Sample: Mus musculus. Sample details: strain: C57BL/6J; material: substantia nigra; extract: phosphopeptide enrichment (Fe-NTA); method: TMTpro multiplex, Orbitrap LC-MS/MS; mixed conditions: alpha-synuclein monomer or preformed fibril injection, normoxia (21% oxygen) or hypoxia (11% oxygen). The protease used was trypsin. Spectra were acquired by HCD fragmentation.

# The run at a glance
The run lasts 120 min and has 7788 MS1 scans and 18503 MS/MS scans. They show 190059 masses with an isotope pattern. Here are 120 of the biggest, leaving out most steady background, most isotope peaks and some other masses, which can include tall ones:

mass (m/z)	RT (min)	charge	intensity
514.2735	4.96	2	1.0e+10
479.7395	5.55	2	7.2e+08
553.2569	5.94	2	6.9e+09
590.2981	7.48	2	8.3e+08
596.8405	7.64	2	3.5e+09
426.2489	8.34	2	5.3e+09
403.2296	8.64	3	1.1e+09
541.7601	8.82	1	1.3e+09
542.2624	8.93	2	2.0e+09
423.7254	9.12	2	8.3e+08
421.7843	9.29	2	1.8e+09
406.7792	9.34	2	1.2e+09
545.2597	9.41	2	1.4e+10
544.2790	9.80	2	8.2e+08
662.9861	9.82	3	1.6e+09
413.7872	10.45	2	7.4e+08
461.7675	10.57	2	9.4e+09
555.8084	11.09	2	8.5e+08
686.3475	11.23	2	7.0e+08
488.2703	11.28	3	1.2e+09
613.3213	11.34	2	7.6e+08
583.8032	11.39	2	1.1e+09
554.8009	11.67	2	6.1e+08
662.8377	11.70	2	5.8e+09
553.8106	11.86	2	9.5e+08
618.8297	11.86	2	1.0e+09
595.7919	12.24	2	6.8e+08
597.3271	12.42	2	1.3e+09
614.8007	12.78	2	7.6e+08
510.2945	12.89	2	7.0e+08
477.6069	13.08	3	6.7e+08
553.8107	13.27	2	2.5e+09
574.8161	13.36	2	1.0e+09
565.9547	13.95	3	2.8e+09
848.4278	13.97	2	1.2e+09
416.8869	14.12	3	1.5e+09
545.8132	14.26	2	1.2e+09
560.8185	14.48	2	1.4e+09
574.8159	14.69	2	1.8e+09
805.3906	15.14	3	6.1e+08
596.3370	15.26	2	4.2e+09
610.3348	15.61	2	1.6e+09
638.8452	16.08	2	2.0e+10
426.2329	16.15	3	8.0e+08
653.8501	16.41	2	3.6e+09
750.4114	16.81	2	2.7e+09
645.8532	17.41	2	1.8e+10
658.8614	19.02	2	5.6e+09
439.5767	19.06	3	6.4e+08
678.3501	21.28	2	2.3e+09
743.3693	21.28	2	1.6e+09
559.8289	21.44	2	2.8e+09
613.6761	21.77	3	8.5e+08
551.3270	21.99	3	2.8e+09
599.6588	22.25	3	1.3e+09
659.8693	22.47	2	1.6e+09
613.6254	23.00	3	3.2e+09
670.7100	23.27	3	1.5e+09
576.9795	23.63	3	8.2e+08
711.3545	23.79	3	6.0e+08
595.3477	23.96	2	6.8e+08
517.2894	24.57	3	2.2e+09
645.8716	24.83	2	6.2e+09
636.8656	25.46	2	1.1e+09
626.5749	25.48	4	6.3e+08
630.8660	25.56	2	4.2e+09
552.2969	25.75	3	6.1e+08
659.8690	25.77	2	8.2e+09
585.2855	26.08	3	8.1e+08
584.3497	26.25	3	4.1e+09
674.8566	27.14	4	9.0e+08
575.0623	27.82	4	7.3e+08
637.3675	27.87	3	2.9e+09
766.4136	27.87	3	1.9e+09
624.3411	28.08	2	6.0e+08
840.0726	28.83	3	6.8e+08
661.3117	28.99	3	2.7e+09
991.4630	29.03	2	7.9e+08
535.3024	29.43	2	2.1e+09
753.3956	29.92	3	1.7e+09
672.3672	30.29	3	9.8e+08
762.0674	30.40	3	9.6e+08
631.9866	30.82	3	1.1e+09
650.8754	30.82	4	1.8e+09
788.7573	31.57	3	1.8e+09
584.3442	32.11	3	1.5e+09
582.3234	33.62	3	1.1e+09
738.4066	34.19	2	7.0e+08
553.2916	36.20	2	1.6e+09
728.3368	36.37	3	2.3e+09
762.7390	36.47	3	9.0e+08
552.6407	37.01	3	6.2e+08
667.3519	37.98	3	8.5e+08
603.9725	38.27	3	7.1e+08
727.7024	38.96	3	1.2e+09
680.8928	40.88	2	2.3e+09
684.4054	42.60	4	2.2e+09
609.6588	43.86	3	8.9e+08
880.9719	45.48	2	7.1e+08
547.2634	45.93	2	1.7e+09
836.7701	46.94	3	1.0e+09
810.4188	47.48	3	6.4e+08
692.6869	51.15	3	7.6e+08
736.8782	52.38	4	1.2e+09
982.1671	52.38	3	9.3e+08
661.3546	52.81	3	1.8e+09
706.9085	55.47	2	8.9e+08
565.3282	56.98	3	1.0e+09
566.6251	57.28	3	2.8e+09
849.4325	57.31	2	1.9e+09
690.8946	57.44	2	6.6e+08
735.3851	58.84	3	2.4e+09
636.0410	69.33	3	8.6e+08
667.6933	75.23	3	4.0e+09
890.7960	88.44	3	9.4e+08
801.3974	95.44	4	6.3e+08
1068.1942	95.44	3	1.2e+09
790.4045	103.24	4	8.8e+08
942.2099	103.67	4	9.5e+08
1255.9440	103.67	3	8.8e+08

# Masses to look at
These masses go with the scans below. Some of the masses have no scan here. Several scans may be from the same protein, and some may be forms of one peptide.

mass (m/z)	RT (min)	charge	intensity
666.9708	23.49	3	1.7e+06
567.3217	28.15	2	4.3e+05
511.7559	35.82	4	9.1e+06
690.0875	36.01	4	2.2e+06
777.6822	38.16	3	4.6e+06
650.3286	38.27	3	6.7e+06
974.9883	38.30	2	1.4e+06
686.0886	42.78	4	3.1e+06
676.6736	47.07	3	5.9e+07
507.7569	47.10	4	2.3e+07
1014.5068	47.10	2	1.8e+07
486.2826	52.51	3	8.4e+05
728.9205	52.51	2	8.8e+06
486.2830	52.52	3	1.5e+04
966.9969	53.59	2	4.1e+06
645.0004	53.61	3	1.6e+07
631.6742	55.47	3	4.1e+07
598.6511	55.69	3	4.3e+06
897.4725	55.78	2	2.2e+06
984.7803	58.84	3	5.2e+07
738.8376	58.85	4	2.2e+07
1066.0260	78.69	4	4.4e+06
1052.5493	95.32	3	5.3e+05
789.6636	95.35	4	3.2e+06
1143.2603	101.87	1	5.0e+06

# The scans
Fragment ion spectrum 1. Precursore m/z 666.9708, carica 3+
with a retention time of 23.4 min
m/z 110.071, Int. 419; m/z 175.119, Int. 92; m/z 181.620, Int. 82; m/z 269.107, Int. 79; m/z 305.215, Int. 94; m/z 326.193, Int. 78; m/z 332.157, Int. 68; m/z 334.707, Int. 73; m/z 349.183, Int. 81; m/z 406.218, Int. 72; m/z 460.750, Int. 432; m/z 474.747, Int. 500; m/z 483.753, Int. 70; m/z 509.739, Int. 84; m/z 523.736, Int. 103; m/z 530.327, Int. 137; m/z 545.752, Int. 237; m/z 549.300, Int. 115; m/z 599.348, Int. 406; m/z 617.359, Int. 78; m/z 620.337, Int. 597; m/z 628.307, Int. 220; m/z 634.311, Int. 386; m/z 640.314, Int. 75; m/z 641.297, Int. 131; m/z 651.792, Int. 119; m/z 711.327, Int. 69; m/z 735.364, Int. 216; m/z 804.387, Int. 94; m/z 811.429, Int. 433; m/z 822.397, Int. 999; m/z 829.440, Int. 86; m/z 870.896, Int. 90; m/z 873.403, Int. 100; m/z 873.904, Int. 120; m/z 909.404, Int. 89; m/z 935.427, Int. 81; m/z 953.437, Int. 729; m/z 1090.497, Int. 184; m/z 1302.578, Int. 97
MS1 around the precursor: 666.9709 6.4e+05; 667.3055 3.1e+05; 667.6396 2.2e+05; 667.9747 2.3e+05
Proposed peptides:
- [TMTpro]-PQS[Phospho]PDHMSDASISSR (0.99)
Interpreted peaks: 822.397 = y8, 953.437 = y9, 620.337 = y6, 474.747 = b6-H3PO4 2+, 811.429 = b5-H3PO4, 110.071 = imm. H, 599.348 = b3-H3PO4, 634.311 = precursor-H3PO4 3+, 545.752 = y10 2+, 735.364 = y7, 1090.497 = y10, 530.327 = b2, 641.297 = b9-H3PO4 2+, 651.792 = y12 2+, 549.300 = y5, 523.736 = b6 2+, 1302.578 = y12, 804.387 = y8-H2O, 305.215 = whole tag, 175.119 = y1, 909.404 = b5, 935.427 = y9-H2O, 349.183 = y3, 269.107 = int HM, 332.157 = y3-NH3

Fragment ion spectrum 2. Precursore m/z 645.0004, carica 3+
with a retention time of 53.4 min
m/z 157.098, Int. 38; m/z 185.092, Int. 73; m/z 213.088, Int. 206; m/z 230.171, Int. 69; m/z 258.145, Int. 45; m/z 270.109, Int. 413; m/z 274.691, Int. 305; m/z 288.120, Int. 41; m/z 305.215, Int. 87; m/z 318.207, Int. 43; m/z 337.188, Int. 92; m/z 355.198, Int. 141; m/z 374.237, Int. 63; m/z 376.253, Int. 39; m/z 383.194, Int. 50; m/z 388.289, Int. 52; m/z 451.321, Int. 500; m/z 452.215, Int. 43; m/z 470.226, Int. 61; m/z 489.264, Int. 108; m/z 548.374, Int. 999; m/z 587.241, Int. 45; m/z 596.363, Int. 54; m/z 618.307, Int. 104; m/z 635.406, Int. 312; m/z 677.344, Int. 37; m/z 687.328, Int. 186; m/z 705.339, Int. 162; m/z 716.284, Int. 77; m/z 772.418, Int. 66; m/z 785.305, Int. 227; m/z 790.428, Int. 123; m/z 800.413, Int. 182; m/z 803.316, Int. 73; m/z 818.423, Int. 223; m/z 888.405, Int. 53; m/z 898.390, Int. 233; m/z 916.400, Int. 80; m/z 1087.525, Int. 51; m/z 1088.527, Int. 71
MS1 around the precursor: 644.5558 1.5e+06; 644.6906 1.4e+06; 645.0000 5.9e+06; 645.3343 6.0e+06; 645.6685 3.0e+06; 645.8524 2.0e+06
Proposed peptides:
- [TMTpro]-S[Phospho]DESLPDGLSPK[TMTpro] (0.99)
Interpreted peaks: 548.374 = y2, 451.321 = y1, 270.109 = int PDG, 635.406 = y3, 274.691 = y2 2+, 898.390 = b5-H2O, 785.305 = b4-H2O, 818.423 = b5-H3PO4, 213.088 = int PD, 705.339 = b4-H3PO4, 355.198 = int GLSP, 489.264 = b2-H3PO4, 618.307 = b3-H3PO4, 305.215 = whole tag, 916.400 = b5, 716.284 = b3, 185.092 = int SP, 803.316 = b4, 470.226 = int PDGLS, 888.405 = a5, 1087.525 = b8-H3PO4, 383.194 = int LPDG, 258.145 = int GLS, 587.241 = b2, 318.207 = y3 2+, 157.098 = int SP-CO

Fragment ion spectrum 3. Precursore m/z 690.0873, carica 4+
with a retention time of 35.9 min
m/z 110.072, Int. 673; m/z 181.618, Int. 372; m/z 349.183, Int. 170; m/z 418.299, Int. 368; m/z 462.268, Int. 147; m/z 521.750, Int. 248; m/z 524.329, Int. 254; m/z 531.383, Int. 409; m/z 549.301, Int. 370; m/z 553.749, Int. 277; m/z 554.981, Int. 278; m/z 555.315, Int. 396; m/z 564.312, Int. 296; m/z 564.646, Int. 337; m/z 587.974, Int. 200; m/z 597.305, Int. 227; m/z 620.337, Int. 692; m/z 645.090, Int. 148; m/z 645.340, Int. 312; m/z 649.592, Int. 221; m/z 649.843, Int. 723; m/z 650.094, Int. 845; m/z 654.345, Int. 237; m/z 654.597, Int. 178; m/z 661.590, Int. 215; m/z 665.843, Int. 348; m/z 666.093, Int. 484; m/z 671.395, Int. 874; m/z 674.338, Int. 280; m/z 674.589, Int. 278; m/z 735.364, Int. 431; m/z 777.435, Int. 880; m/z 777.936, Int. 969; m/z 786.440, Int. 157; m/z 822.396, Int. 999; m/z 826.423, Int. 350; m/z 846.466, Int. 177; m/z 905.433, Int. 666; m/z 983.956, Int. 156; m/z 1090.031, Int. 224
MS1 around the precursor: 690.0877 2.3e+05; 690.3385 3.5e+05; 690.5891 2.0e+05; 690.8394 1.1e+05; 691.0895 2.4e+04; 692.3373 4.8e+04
Compared with scan 1, the neutral mass is about 758.43 Da heavier. The peaks in common include that scan's y3, y5, y6, y7 and y8.
Proposed peptides:
- [TMTpro]-ILVS[Phospho]SSRPQSPDHM[Oxidation]SDASISSR (0.50)
- [TMTpro]-ILVSSSRPQS[Phospho]PDHM[Oxidation]SDASISSR (0.25)
- [TMTpro]-ILVSS[Phospho]SRPQSPDHM[Oxidation]SDASISSR (0.15)
- [TMTpro]-ILVSSS[Phospho]RPQSPDHM[Oxidation]SDASISSR (0.05)
Interpreted peaks for the first candidate: 822.396 = y8, 777.936 = b12-H3PO4 2+ isotope, 777.435 = b12-H3PO4 2+, 671.395 = b10-H3PO4 2+, 620.337 = y6, 110.072 = imm. H, 905.433 = y9-CH4SO, 735.364 = y7, 531.383 = b2, 549.301 = y5, 418.299 = b1, 826.423 = b12 2+, 564.312 = b7 2+, 553.749 = y10 2+, 521.750 = y10-CH4SO 2+, 349.183 = y3, 462.268 = y4

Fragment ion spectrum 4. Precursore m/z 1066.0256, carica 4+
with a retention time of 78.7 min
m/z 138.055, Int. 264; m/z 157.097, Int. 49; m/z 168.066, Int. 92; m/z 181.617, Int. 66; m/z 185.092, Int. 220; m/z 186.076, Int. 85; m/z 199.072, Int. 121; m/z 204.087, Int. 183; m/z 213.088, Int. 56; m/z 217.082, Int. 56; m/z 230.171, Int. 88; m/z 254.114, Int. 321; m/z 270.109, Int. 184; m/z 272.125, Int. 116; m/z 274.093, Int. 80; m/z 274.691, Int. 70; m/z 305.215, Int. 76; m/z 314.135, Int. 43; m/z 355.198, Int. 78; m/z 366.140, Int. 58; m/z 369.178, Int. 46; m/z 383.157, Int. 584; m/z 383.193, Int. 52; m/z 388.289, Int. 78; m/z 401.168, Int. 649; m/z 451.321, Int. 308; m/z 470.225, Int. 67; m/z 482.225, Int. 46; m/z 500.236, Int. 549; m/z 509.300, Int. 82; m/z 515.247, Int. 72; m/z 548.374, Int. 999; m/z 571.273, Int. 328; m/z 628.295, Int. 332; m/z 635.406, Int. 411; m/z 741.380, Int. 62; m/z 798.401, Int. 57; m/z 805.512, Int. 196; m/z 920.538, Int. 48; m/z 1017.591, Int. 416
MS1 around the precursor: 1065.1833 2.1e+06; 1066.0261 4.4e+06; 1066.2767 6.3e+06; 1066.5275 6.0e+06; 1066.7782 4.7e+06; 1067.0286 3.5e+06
Proposed peptides:
- [Acetyl]-AASEVAGLGAGTPS[Phospho]PSESSALC[Carbamidomethyl]ASK[TMTpro]SDESLPDGLSPK[TMTpro] (0.30)
- [Acetyl]-AASEVAGLGAGT[Phospho]PSPSESSALC[Carbamidomethyl]ASK[TMTpro]SDESLPDGLSPK[TMTpro] (0.20)
- [Acetyl]-AASEVAGLGAGTPSPS[Phospho]ESSALC[Carbamidomethyl]ASK[TMTpro]SDESLPDGLSPK[TMTpro] (0.05)
- [Acetyl]-AASEVAGLGAGTPSPSES[Phospho]SALC[Carbamidomethyl]ASK[TMTpro]SDESLPDGLSPK[TMTpro] (0.05)
Interpreted peaks for the first candidate: 548.374 = y2, 401.168 = b4, 383.157 = b4-H2O, 500.236 = b5, 1017.591 = y7, 635.406 = y3, 628.295 = b7, 571.273 = b6, 254.114 = b3-H2O, 451.321 = y1, 185.092 = b2, 805.512 = y5, 270.109 = int PDG, 199.072 = int SE-H2O, 272.125 = b3, 509.300 = y7 2+, 355.198 = int GLSP, 305.215 = whole tag, 274.691 = y2 2+, 470.225 = int PDGLS, 741.380 = b8, 798.401 = b9, 217.082 = int SE, 213.088 = int PD, 383.193 = int LPDG, 157.097 = a2, 920.538 = y6, 482.225 = b5-H2O, 314.135 = int PSE

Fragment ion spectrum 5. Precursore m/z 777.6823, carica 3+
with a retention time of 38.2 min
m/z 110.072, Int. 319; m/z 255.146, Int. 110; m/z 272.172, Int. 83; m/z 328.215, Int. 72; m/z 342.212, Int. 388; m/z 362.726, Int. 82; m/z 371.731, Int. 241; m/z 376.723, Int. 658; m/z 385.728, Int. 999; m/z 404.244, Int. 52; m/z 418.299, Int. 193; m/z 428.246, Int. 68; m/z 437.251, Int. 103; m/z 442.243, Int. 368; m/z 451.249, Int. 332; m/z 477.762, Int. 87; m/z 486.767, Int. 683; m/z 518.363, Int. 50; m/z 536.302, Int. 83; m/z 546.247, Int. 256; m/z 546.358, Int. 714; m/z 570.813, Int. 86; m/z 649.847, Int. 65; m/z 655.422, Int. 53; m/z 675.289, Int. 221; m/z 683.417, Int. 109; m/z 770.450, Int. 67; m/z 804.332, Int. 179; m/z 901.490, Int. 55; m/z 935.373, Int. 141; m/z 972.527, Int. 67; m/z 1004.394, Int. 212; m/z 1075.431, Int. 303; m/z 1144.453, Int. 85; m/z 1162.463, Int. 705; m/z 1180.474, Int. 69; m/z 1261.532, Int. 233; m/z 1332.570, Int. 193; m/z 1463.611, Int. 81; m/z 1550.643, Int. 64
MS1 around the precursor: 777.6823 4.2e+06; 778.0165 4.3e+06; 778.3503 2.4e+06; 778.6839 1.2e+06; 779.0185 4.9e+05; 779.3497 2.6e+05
Proposed peptides:
- [TMTpro]-LQHSMAVSAS[Phospho]MEEGGC[Carbamidomethyl]PR (0.95)
Interpreted peaks: 385.728 = b4 2+, 546.358 = b2, 1162.463 = y11-H3PO4, 486.767 = b6 2+, 376.723 = b4-H2O 2+, 342.212 = b3 2+, 442.243 = b5-H2O 2+, 451.249 = b5 2+, 110.072 = imm. H, 1075.431 = y10-H3PO4, 546.247 = y5, 1261.532 = y12-H3PO4, 675.289 = y6, 1004.394 = y9-H3PO4, 418.299 = b1, 1332.570 = y13-H3PO4, 804.332 = y7, 935.373 = y8, 255.146 = y2-NH3, 683.417 = b3, 477.762 = b6-H2O 2+, 570.813 = b8-H2O 2+, 272.172 = y2, 536.302 = b7 2+, 1463.611 = y14-H3PO4, 972.527 = b6, 770.450 = b4, 649.847 = b10-H3PO4 2+, 1550.643 = y15-H3PO4, 901.490 = b5, 655.422 = a3, 518.363 = a2

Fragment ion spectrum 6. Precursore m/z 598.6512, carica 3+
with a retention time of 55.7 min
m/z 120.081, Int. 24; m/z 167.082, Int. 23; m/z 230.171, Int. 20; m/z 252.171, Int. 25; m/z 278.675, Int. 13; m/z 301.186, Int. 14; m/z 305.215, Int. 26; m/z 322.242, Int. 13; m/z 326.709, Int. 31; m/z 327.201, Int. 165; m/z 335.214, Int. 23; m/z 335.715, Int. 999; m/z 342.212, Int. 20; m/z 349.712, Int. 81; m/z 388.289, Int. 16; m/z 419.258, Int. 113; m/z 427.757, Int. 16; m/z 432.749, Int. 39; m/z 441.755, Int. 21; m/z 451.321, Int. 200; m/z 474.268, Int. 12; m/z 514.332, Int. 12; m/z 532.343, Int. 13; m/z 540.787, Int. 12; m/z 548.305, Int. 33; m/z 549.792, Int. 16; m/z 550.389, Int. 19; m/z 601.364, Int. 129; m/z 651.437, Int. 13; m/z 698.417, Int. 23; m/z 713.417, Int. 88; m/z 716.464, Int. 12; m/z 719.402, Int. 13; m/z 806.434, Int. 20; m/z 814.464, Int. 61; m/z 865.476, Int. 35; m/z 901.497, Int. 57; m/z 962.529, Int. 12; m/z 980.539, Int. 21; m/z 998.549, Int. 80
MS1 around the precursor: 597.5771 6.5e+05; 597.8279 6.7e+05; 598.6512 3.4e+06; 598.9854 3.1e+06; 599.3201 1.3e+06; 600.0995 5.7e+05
Proposed peptides:
- [TMTpro]-NLS[Phospho]PPSTDFK[TMTpro] (0.99)
Interpreted peaks: 451.321 = y1, 601.364 = b3-H3PO4, 419.258 = b1, 713.417 = y3, 998.549 = y6, 814.464 = y4, 901.497 = y5, 548.305 = y7 2+, 305.215 = whole tag, 120.081 = imm. F, 698.417 = b4-H3PO4, 980.539 = y6-H2O, 532.343 = b2, 514.332 = b2-H2O

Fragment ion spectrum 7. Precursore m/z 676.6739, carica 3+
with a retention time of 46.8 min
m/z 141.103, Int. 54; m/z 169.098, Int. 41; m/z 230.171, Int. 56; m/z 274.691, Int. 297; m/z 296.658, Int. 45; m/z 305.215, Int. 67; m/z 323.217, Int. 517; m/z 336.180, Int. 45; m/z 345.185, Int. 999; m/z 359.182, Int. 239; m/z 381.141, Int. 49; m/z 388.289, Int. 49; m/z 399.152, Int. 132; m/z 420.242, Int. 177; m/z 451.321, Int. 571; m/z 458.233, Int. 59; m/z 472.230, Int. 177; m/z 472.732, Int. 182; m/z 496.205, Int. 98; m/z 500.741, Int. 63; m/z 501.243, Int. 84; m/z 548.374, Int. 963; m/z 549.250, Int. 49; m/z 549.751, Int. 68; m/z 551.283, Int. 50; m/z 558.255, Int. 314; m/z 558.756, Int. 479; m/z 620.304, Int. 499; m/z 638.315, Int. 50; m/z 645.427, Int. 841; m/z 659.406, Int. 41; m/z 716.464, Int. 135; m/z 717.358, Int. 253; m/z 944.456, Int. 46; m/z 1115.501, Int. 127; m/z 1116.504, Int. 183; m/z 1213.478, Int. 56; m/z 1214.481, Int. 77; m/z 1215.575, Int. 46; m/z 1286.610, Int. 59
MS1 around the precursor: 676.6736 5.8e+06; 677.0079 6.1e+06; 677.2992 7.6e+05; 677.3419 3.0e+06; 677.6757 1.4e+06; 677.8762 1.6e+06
Proposed peptides:
- [TMTpro]-DMS[Phospho]PPEGDVAPPK[TMTpro] (0.99)
Interpreted peaks: 548.374 = y2, 645.427 = y3, 451.321 = y1, 323.217 = y3 2+, 620.304 = b3-H3PO4, 274.691 = y2 2+, 717.358 = b4-H3PO4, 420.242 = b1, 716.464 = y4, 399.152 = int PEGD, 1115.501 = b8-H3PO4, 496.205 = int PPEGD, 1214.481 = b8 isotope, 305.215 = whole tag, 1213.478 = b8, 141.103 = int AP-CO, 551.283 = b2, 169.098 = int AP

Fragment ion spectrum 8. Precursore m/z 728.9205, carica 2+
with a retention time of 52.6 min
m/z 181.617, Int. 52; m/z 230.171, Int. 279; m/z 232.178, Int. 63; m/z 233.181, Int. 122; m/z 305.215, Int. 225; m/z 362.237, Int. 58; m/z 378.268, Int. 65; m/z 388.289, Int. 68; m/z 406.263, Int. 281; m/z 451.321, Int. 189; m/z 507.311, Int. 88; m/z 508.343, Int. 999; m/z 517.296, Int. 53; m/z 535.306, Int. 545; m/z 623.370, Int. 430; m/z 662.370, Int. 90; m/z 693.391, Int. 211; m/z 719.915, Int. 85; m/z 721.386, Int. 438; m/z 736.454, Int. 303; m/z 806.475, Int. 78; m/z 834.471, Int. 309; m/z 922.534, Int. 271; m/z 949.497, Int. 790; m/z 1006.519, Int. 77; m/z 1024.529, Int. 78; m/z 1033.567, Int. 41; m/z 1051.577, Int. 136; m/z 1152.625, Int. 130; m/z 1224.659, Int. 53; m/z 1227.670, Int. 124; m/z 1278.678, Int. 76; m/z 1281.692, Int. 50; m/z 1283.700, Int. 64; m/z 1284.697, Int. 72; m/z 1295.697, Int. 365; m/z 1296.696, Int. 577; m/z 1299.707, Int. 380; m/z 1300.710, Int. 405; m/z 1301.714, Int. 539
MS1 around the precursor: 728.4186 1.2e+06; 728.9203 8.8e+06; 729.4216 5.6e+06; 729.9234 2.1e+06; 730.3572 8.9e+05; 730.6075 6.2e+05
Proposed peptides:
- [TMTpro]-TEWLDGK[TMTpro] (0.99)
Interpreted peaks: 508.343 = y2, 949.497 = b5, 535.306 = b2, 721.386 = b3, 623.370 = y3, 834.471 = b4, 736.454 = y4, 406.263 = b1, 922.534 = y5, 305.215 = whole tag, 693.391 = a3, 451.321 = y1, 1051.577 = y6, 507.311 = a2, 719.915 = precursor-H2O 2+, 806.475 = a4, 1006.519 = b6, 378.268 = a1, 517.296 = b2-H2O, 1033.567 = y6-H2O

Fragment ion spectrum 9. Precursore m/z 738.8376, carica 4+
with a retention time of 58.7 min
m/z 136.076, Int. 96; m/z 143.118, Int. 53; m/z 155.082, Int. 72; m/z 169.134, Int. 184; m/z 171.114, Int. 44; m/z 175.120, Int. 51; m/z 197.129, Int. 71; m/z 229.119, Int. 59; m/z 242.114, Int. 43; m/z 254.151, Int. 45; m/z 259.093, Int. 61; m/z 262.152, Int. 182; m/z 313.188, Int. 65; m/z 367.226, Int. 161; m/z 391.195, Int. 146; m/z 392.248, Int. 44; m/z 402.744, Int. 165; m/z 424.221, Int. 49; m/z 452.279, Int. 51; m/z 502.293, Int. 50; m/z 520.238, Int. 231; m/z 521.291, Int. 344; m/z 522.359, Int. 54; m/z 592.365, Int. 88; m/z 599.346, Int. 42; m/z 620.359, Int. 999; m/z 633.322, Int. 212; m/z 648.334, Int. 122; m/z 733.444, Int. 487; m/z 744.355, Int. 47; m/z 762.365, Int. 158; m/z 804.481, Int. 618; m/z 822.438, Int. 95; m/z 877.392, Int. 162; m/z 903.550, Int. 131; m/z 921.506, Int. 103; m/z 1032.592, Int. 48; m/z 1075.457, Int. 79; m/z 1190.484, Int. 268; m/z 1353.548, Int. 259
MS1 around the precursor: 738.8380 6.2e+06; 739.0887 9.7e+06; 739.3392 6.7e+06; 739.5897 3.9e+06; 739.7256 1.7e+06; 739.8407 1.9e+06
Proposed peptides:
- [TMTpro]-SEVIAVEESGPVYDS[Phospho]EDELEESR (0.99)
Interpreted peaks: 620.359 = b3, 804.481 = b5, 733.444 = b4, 521.291 = b2, 1190.484 = y10-H3PO4, 1353.548 = y11-H3PO4, 520.238 = y4, 633.322 = y5, 169.134 = int PV-CO, 262.152 = y2, 877.392 = y7, 762.365 = y6, 391.195 = y3, 903.550 = b6, 136.076 = imm. Y, 592.365 = a3, 1075.457 = y9-H3PO4, 155.082 = int GP, 197.129 = int PV, 259.093 = int EE, 229.119 = int EV, 143.118 = int AV-CO, 175.120 = y1, 1032.592 = b7, 744.355 = y6-H2O, 254.151 = int GPV, 392.248 = b1, 171.114 = int AV, 242.114 = int SGP

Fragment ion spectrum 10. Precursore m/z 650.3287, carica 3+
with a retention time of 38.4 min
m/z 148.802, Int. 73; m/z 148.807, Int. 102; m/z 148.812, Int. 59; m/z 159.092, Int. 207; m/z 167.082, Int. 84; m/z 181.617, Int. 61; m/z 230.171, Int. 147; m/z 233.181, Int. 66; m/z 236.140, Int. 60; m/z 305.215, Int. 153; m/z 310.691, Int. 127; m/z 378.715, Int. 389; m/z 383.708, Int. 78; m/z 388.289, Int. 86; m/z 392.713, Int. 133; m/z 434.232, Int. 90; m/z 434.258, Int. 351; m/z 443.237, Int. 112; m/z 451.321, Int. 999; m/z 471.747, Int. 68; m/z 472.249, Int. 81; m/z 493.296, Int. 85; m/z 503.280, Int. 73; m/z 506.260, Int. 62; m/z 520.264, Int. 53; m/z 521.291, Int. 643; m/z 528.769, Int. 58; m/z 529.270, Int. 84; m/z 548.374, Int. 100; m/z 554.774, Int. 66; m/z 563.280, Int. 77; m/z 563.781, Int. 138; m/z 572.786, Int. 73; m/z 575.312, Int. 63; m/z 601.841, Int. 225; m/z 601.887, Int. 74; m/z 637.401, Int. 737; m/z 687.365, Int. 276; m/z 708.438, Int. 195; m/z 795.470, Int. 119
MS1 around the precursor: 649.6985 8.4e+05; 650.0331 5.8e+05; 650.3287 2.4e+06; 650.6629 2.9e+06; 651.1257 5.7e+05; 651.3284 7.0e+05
Proposed peptides:
- [TMTpro]-ESPS[Phospho]PTGNSAWK[TMTpro] (0.98)
Interpreted peaks: 451.321 = y1, 637.401 = y2, 521.291 = b2, 434.258 = b1, 687.365 = b4-H3PO4, 159.092 = imm. W, 708.438 = y3, 305.215 = whole tag, 310.691 = y2-NH3 2+, 795.470 = y4, 493.296 = a2, 503.280 = b2-H2O

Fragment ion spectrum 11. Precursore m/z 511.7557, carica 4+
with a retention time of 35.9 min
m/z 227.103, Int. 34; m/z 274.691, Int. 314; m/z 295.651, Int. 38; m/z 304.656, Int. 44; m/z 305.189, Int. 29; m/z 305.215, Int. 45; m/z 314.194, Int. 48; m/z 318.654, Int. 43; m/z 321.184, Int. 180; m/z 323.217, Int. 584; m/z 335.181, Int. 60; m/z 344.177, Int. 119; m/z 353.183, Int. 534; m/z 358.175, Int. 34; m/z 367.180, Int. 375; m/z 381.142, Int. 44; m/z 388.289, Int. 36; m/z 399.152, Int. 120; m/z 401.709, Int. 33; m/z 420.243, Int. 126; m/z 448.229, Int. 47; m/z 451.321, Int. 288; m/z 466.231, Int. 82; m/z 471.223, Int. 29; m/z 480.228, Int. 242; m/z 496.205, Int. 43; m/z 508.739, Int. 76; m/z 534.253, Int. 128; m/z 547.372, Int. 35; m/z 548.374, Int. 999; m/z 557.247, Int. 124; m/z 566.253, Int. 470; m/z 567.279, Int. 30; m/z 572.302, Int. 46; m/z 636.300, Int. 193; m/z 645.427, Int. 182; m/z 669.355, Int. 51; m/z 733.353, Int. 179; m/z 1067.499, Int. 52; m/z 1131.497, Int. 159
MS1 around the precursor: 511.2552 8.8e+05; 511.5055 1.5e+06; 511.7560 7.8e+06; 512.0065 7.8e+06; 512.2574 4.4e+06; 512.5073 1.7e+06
Against scan 7, this peptide measures about 15.99 Da heavier. Shared peaks include that scan's b1, y1, y2, y2 2+, y3 and y3 2+. Shifted by that mass: that scan's b2 to 567.279.
Proposed peptides:
- [TMTpro]-DM[Oxidation]S[Phospho]PPEGDVAPPK[TMTpro] (0.99)
Interpreted peaks: 548.374 = y2, 323.217 = y3 2+, 274.691 = y2 2+, 451.321 = y1, 636.300 = b3-H3PO4, 645.427 = y3, 733.353 = b4-H3PO4, 1131.497 = b8-H3PO4, 420.243 = b1, 399.152 = int PEGD, 305.215 = whole tag, 496.205 = int PPEGD, 227.103 = int PE, 567.279 = b2

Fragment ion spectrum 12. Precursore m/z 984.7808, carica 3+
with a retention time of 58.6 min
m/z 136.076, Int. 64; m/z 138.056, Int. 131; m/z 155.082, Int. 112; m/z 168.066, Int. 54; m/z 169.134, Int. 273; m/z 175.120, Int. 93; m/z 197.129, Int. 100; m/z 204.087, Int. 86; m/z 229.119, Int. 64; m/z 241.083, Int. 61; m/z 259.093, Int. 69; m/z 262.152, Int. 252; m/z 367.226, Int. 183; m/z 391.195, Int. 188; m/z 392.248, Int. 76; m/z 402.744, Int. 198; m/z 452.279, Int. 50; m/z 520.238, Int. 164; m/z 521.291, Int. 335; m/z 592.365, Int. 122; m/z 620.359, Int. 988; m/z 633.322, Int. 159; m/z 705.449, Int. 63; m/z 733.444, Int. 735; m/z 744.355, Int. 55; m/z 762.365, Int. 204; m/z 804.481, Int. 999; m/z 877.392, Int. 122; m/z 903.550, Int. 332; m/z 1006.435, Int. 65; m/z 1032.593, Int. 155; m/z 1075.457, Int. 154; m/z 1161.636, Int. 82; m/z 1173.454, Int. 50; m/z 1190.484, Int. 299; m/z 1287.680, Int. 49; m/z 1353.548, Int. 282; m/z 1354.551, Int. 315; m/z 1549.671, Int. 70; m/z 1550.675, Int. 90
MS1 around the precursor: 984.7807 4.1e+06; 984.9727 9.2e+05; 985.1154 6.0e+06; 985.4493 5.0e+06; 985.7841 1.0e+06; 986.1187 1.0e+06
Same neutral mass as scan 9, in a different charge state and at about the same time. The peaks in common include that scan's b7, y1, y2, y3, y4, y5, y6 and y7.
Proposed peptides:
- [TMTpro]-SEVIAVEESGPVYDS[Phospho]EDELEESR (0.99)
Interpreted peaks: 804.481 = b5, 620.359 = b3, 733.444 = b4, 521.291 = b2, 903.550 = b6, 1354.551 = y11-H3PO4 isotope, 1190.484 = y10-H3PO4, 1353.548 = y11-H3PO4, 169.134 = int PV-CO, 262.152 = y2, 762.365 = y6, 391.195 = y3, 520.238 = y4, 633.322 = y5, 1032.593 = b7, 1075.457 = y9-H3PO4, 877.392 = y7, 592.365 = a3, 155.082 = int GP, 197.129 = int PV, 175.120 = y1, 1550.675 = y13-H3PO4 isotope, 1161.636 = b8, 392.248 = b1, 1549.671 = y13-H3PO4, 259.093 = int EE, 1006.435 = y8, 136.076 = imm. Y, 229.119 = int EV, 705.449 = a4, 241.083 = int EE-H2O, 744.355 = y6-H2O, 1287.680 = b10-H2O

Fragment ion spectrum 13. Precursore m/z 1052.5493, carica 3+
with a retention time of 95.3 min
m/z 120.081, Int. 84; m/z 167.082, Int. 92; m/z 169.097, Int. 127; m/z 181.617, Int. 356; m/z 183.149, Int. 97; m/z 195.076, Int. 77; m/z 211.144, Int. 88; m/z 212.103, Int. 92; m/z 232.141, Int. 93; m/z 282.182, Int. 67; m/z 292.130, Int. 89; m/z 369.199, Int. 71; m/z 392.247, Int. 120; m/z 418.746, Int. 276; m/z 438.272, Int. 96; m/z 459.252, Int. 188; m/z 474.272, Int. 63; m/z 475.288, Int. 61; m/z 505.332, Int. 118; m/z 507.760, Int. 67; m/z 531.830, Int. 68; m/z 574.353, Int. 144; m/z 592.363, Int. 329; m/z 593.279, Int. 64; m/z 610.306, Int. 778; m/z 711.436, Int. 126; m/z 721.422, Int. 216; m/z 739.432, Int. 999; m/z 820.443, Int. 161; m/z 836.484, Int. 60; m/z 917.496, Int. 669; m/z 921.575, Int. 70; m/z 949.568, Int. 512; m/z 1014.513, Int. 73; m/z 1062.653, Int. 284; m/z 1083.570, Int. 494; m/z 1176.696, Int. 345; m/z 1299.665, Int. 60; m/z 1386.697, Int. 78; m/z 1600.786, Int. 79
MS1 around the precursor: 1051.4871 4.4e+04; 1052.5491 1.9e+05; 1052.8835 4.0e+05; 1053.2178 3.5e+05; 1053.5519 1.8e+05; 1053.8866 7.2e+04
Proposed peptides:
- [TMTpro]-SLSFPILNPALSQSSQPS[Phospho]PPLPGSHGR (0.98)
Interpreted peaks: 739.432 = b4, 610.306 = y6, 917.496 = y9, 949.568 = b6, 1083.570 = y11-H3PO4, 1176.696 = b8, 592.363 = b3, 1062.653 = b7, 721.422 = b4-H2O, 459.252 = y9 2+, 820.443 = y8, 574.353 = b3-H2O, 169.097 = int PA, 711.436 = a4, 392.247 = b1, 505.332 = b2, 183.149 = int PI-CO, 438.272 = int PILN, 232.141 = y2, 212.103 = int NP, 211.144 = int PI, 120.081 = imm. F, 1600.786 = y16-H3PO4, 369.199 = y3, 921.575 = a6, 282.182 = int PAL, 593.279 = y6-NH3, 836.484 = b5

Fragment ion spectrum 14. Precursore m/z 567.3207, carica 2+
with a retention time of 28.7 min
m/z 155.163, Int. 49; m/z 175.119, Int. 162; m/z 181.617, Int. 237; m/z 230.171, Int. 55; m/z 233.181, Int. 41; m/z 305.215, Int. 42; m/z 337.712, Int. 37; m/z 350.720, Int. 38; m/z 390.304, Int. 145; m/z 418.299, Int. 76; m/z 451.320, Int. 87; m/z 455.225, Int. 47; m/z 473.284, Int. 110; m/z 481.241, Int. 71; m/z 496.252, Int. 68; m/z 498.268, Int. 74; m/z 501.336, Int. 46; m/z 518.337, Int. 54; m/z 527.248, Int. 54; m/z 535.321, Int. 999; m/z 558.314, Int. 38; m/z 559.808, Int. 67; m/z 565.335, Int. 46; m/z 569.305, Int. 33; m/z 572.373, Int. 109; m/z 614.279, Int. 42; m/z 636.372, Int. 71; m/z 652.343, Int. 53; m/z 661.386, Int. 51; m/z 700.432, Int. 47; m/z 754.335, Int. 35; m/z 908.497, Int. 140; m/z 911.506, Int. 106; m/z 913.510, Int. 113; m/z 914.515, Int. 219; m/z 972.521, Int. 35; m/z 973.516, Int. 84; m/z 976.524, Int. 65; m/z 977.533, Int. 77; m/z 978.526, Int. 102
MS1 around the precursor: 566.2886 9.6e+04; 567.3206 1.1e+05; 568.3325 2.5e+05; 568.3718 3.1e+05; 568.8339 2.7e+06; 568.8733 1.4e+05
Proposed peptides:
- [TMTpro]-IM[Oxidation]APPER (0.98)
Interpreted peaks: 535.321 = precursor-CH4SO 2+, 175.119 = y1, 390.304 = a1, 572.373 = b3-CH4SO, 418.299 = b1, 498.268 = y4, 636.372 = b3, 481.241 = y4-NH3, 652.343 = y6-CH4SO, 501.336 = b2-CH4SO, 565.335 = b2, 305.215 = whole tag, 558.314 = precursor-H2O 2+, 569.305 = y5

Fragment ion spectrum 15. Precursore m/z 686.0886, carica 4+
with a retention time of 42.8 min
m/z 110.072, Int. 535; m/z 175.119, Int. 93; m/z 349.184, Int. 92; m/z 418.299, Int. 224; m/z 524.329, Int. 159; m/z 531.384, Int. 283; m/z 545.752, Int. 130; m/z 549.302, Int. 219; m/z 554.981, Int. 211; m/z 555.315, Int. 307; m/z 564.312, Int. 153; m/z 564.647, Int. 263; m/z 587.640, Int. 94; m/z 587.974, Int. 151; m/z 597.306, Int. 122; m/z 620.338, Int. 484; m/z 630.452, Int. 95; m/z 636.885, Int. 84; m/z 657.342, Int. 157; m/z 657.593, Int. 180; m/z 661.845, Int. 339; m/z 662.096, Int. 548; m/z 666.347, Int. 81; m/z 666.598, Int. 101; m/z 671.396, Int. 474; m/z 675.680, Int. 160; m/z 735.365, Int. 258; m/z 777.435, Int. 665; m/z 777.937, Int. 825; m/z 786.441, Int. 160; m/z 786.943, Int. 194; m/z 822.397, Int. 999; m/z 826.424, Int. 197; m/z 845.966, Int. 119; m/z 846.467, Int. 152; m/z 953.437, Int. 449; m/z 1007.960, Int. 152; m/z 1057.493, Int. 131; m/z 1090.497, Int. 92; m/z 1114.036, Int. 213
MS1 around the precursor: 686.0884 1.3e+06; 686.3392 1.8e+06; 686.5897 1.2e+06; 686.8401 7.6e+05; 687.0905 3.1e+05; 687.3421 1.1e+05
Compared with scan 1, this peptide measures about 742.43 Da heavier. The peaks in common include scan 1's y3, y5, y6, y7, y8, y9, y10 and y10 2+.
Proposed peptides:
- [TMTpro]-ILVSSSRPQS[Phospho]PDHMSDASISSR (0.85)
- [TMTpro]-ILVS[Phospho]SSRPQSPDHMSDASISSR (0.10)
Interpreted peaks for the first candidate: 822.397 = y8, 777.937 = b12-H3PO4 2+ isotope, 777.435 = b12-H3PO4 2+, 110.072 = imm. H, 620.338 = y6, 671.396 = b10-H3PO4 2+, 953.437 = y9, 531.384 = b2, 735.365 = y7, 418.299 = b1, 549.302 = y5, 826.424 = b12 2+, 524.329 = b7 2+, 846.467 = b13-H3PO4 2+ isotope, 545.752 = y10 2+, 845.966 = b13-H3PO4 2+, 630.452 = b3, 175.119 = y1, 349.184 = y3, 1090.497 = y10, 636.885 = b9 2+

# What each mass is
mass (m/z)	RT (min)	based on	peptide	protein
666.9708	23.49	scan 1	[TMTpro]-PQS[Phospho]PDHMSDASISSR	Cracdl
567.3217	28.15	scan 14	[TMTpro]-IM[Oxidation]APPER	Cracdl
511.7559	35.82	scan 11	[TMTpro]-DM[Oxidation]S[Phospho]PPEGDVAPPK[TMTpro]	Cracdl
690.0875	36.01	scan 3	[TMTpro]-ILVS[Phospho]SSRPQSPDHM[Oxidation]SDASISSR (site uncertain)	Cracdl
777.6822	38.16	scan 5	[TMTpro]-LQHSMAVSAS[Phospho]MEEGGC[Carbamidomethyl]PR	Cracdl
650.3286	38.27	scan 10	[TMTpro]-ESPS[Phospho]PTGNSAWK[TMTpro]	Cracdl
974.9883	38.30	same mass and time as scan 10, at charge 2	[TMTpro]-ESPS[Phospho]PTGNSAWK[TMTpro]	Cracdl
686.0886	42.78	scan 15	[TMTpro]-ILVSSSRPQS[Phospho]PDHMSDASISSR (site uncertain)	Cracdl
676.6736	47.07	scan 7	[TMTpro]-DMS[Phospho]PPEGDVAPPK[TMTpro]	Cracdl
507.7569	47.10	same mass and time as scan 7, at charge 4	[TMTpro]-DMS[Phospho]PPEGDVAPPK[TMTpro]	Cracdl
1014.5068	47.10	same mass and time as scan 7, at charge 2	[TMTpro]-DMS[Phospho]PPEGDVAPPK[TMTpro]	Cracdl
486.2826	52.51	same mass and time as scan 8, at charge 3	[TMTpro]-TEWLDGK[TMTpro]	Ppia
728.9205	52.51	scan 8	[TMTpro]-TEWLDGK[TMTpro]	Ppia
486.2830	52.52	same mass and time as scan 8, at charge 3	[TMTpro]-TEWLDGK[TMTpro]	Ppia
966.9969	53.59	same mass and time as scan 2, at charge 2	[TMTpro]-S[Phospho]DESLPDGLSPK[TMTpro]	Rnf214 (or a close relative)
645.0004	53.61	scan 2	[TMTpro]-S[Phospho]DESLPDGLSPK[TMTpro]	Rnf214 (or a close relative)
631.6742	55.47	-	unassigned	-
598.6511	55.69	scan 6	[TMTpro]-NLS[Phospho]PPSTDFK[TMTpro]	Rnf214
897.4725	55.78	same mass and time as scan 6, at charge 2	[TMTpro]-NLS[Phospho]PPSTDFK[TMTpro]	Rnf214
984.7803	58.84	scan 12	[TMTpro]-SEVIAVEESGPVYDS[Phospho]EDELEESR	Cracdl
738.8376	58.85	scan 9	[TMTpro]-SEVIAVEESGPVYDS[Phospho]EDELEESR	Cracdl
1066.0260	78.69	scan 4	[Acetyl]-AASEVAGLGAGTPS[Phospho]PSESSALC[Carbamidomethyl]ASK[TMTpro]SDESLPDGLSPK[TMTpro] (only a guess)	Rnf214 (or a close relative), if the peptide is right
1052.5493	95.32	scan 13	[TMTpro]-SLSFPILNPALSQSSQPS[Phospho]PPLPGSHGR	Rnf214 (or a close relative)
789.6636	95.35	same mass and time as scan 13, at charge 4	[TMTpro]-SLSFPILNPALSQSSQPS[Phospho]PPLPGSHGR	Rnf214 (or a close relative)
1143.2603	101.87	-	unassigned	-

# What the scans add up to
- Scans 1, 3, 5, 7, 9, 10, 11, 12, 14 and 15: 7 peptides of Capping protein inhibiting regulator of actin like (Cracdl, E9Q3M9). These scans cover residues 44-55, 61-83, 180-201, 316-333 and 498-517 of its 1175 residues.
- Scans 2, 6 and 13: 3 peptides of Isoform 2 of RING finger protein 214 (Rnf214, Q8BFU3-2). These scans cover residues 27-38, 46-55 and 328-354 of its 548 residues. 2 of the peptides could also come from a close relative. Scan 4 may belong here too.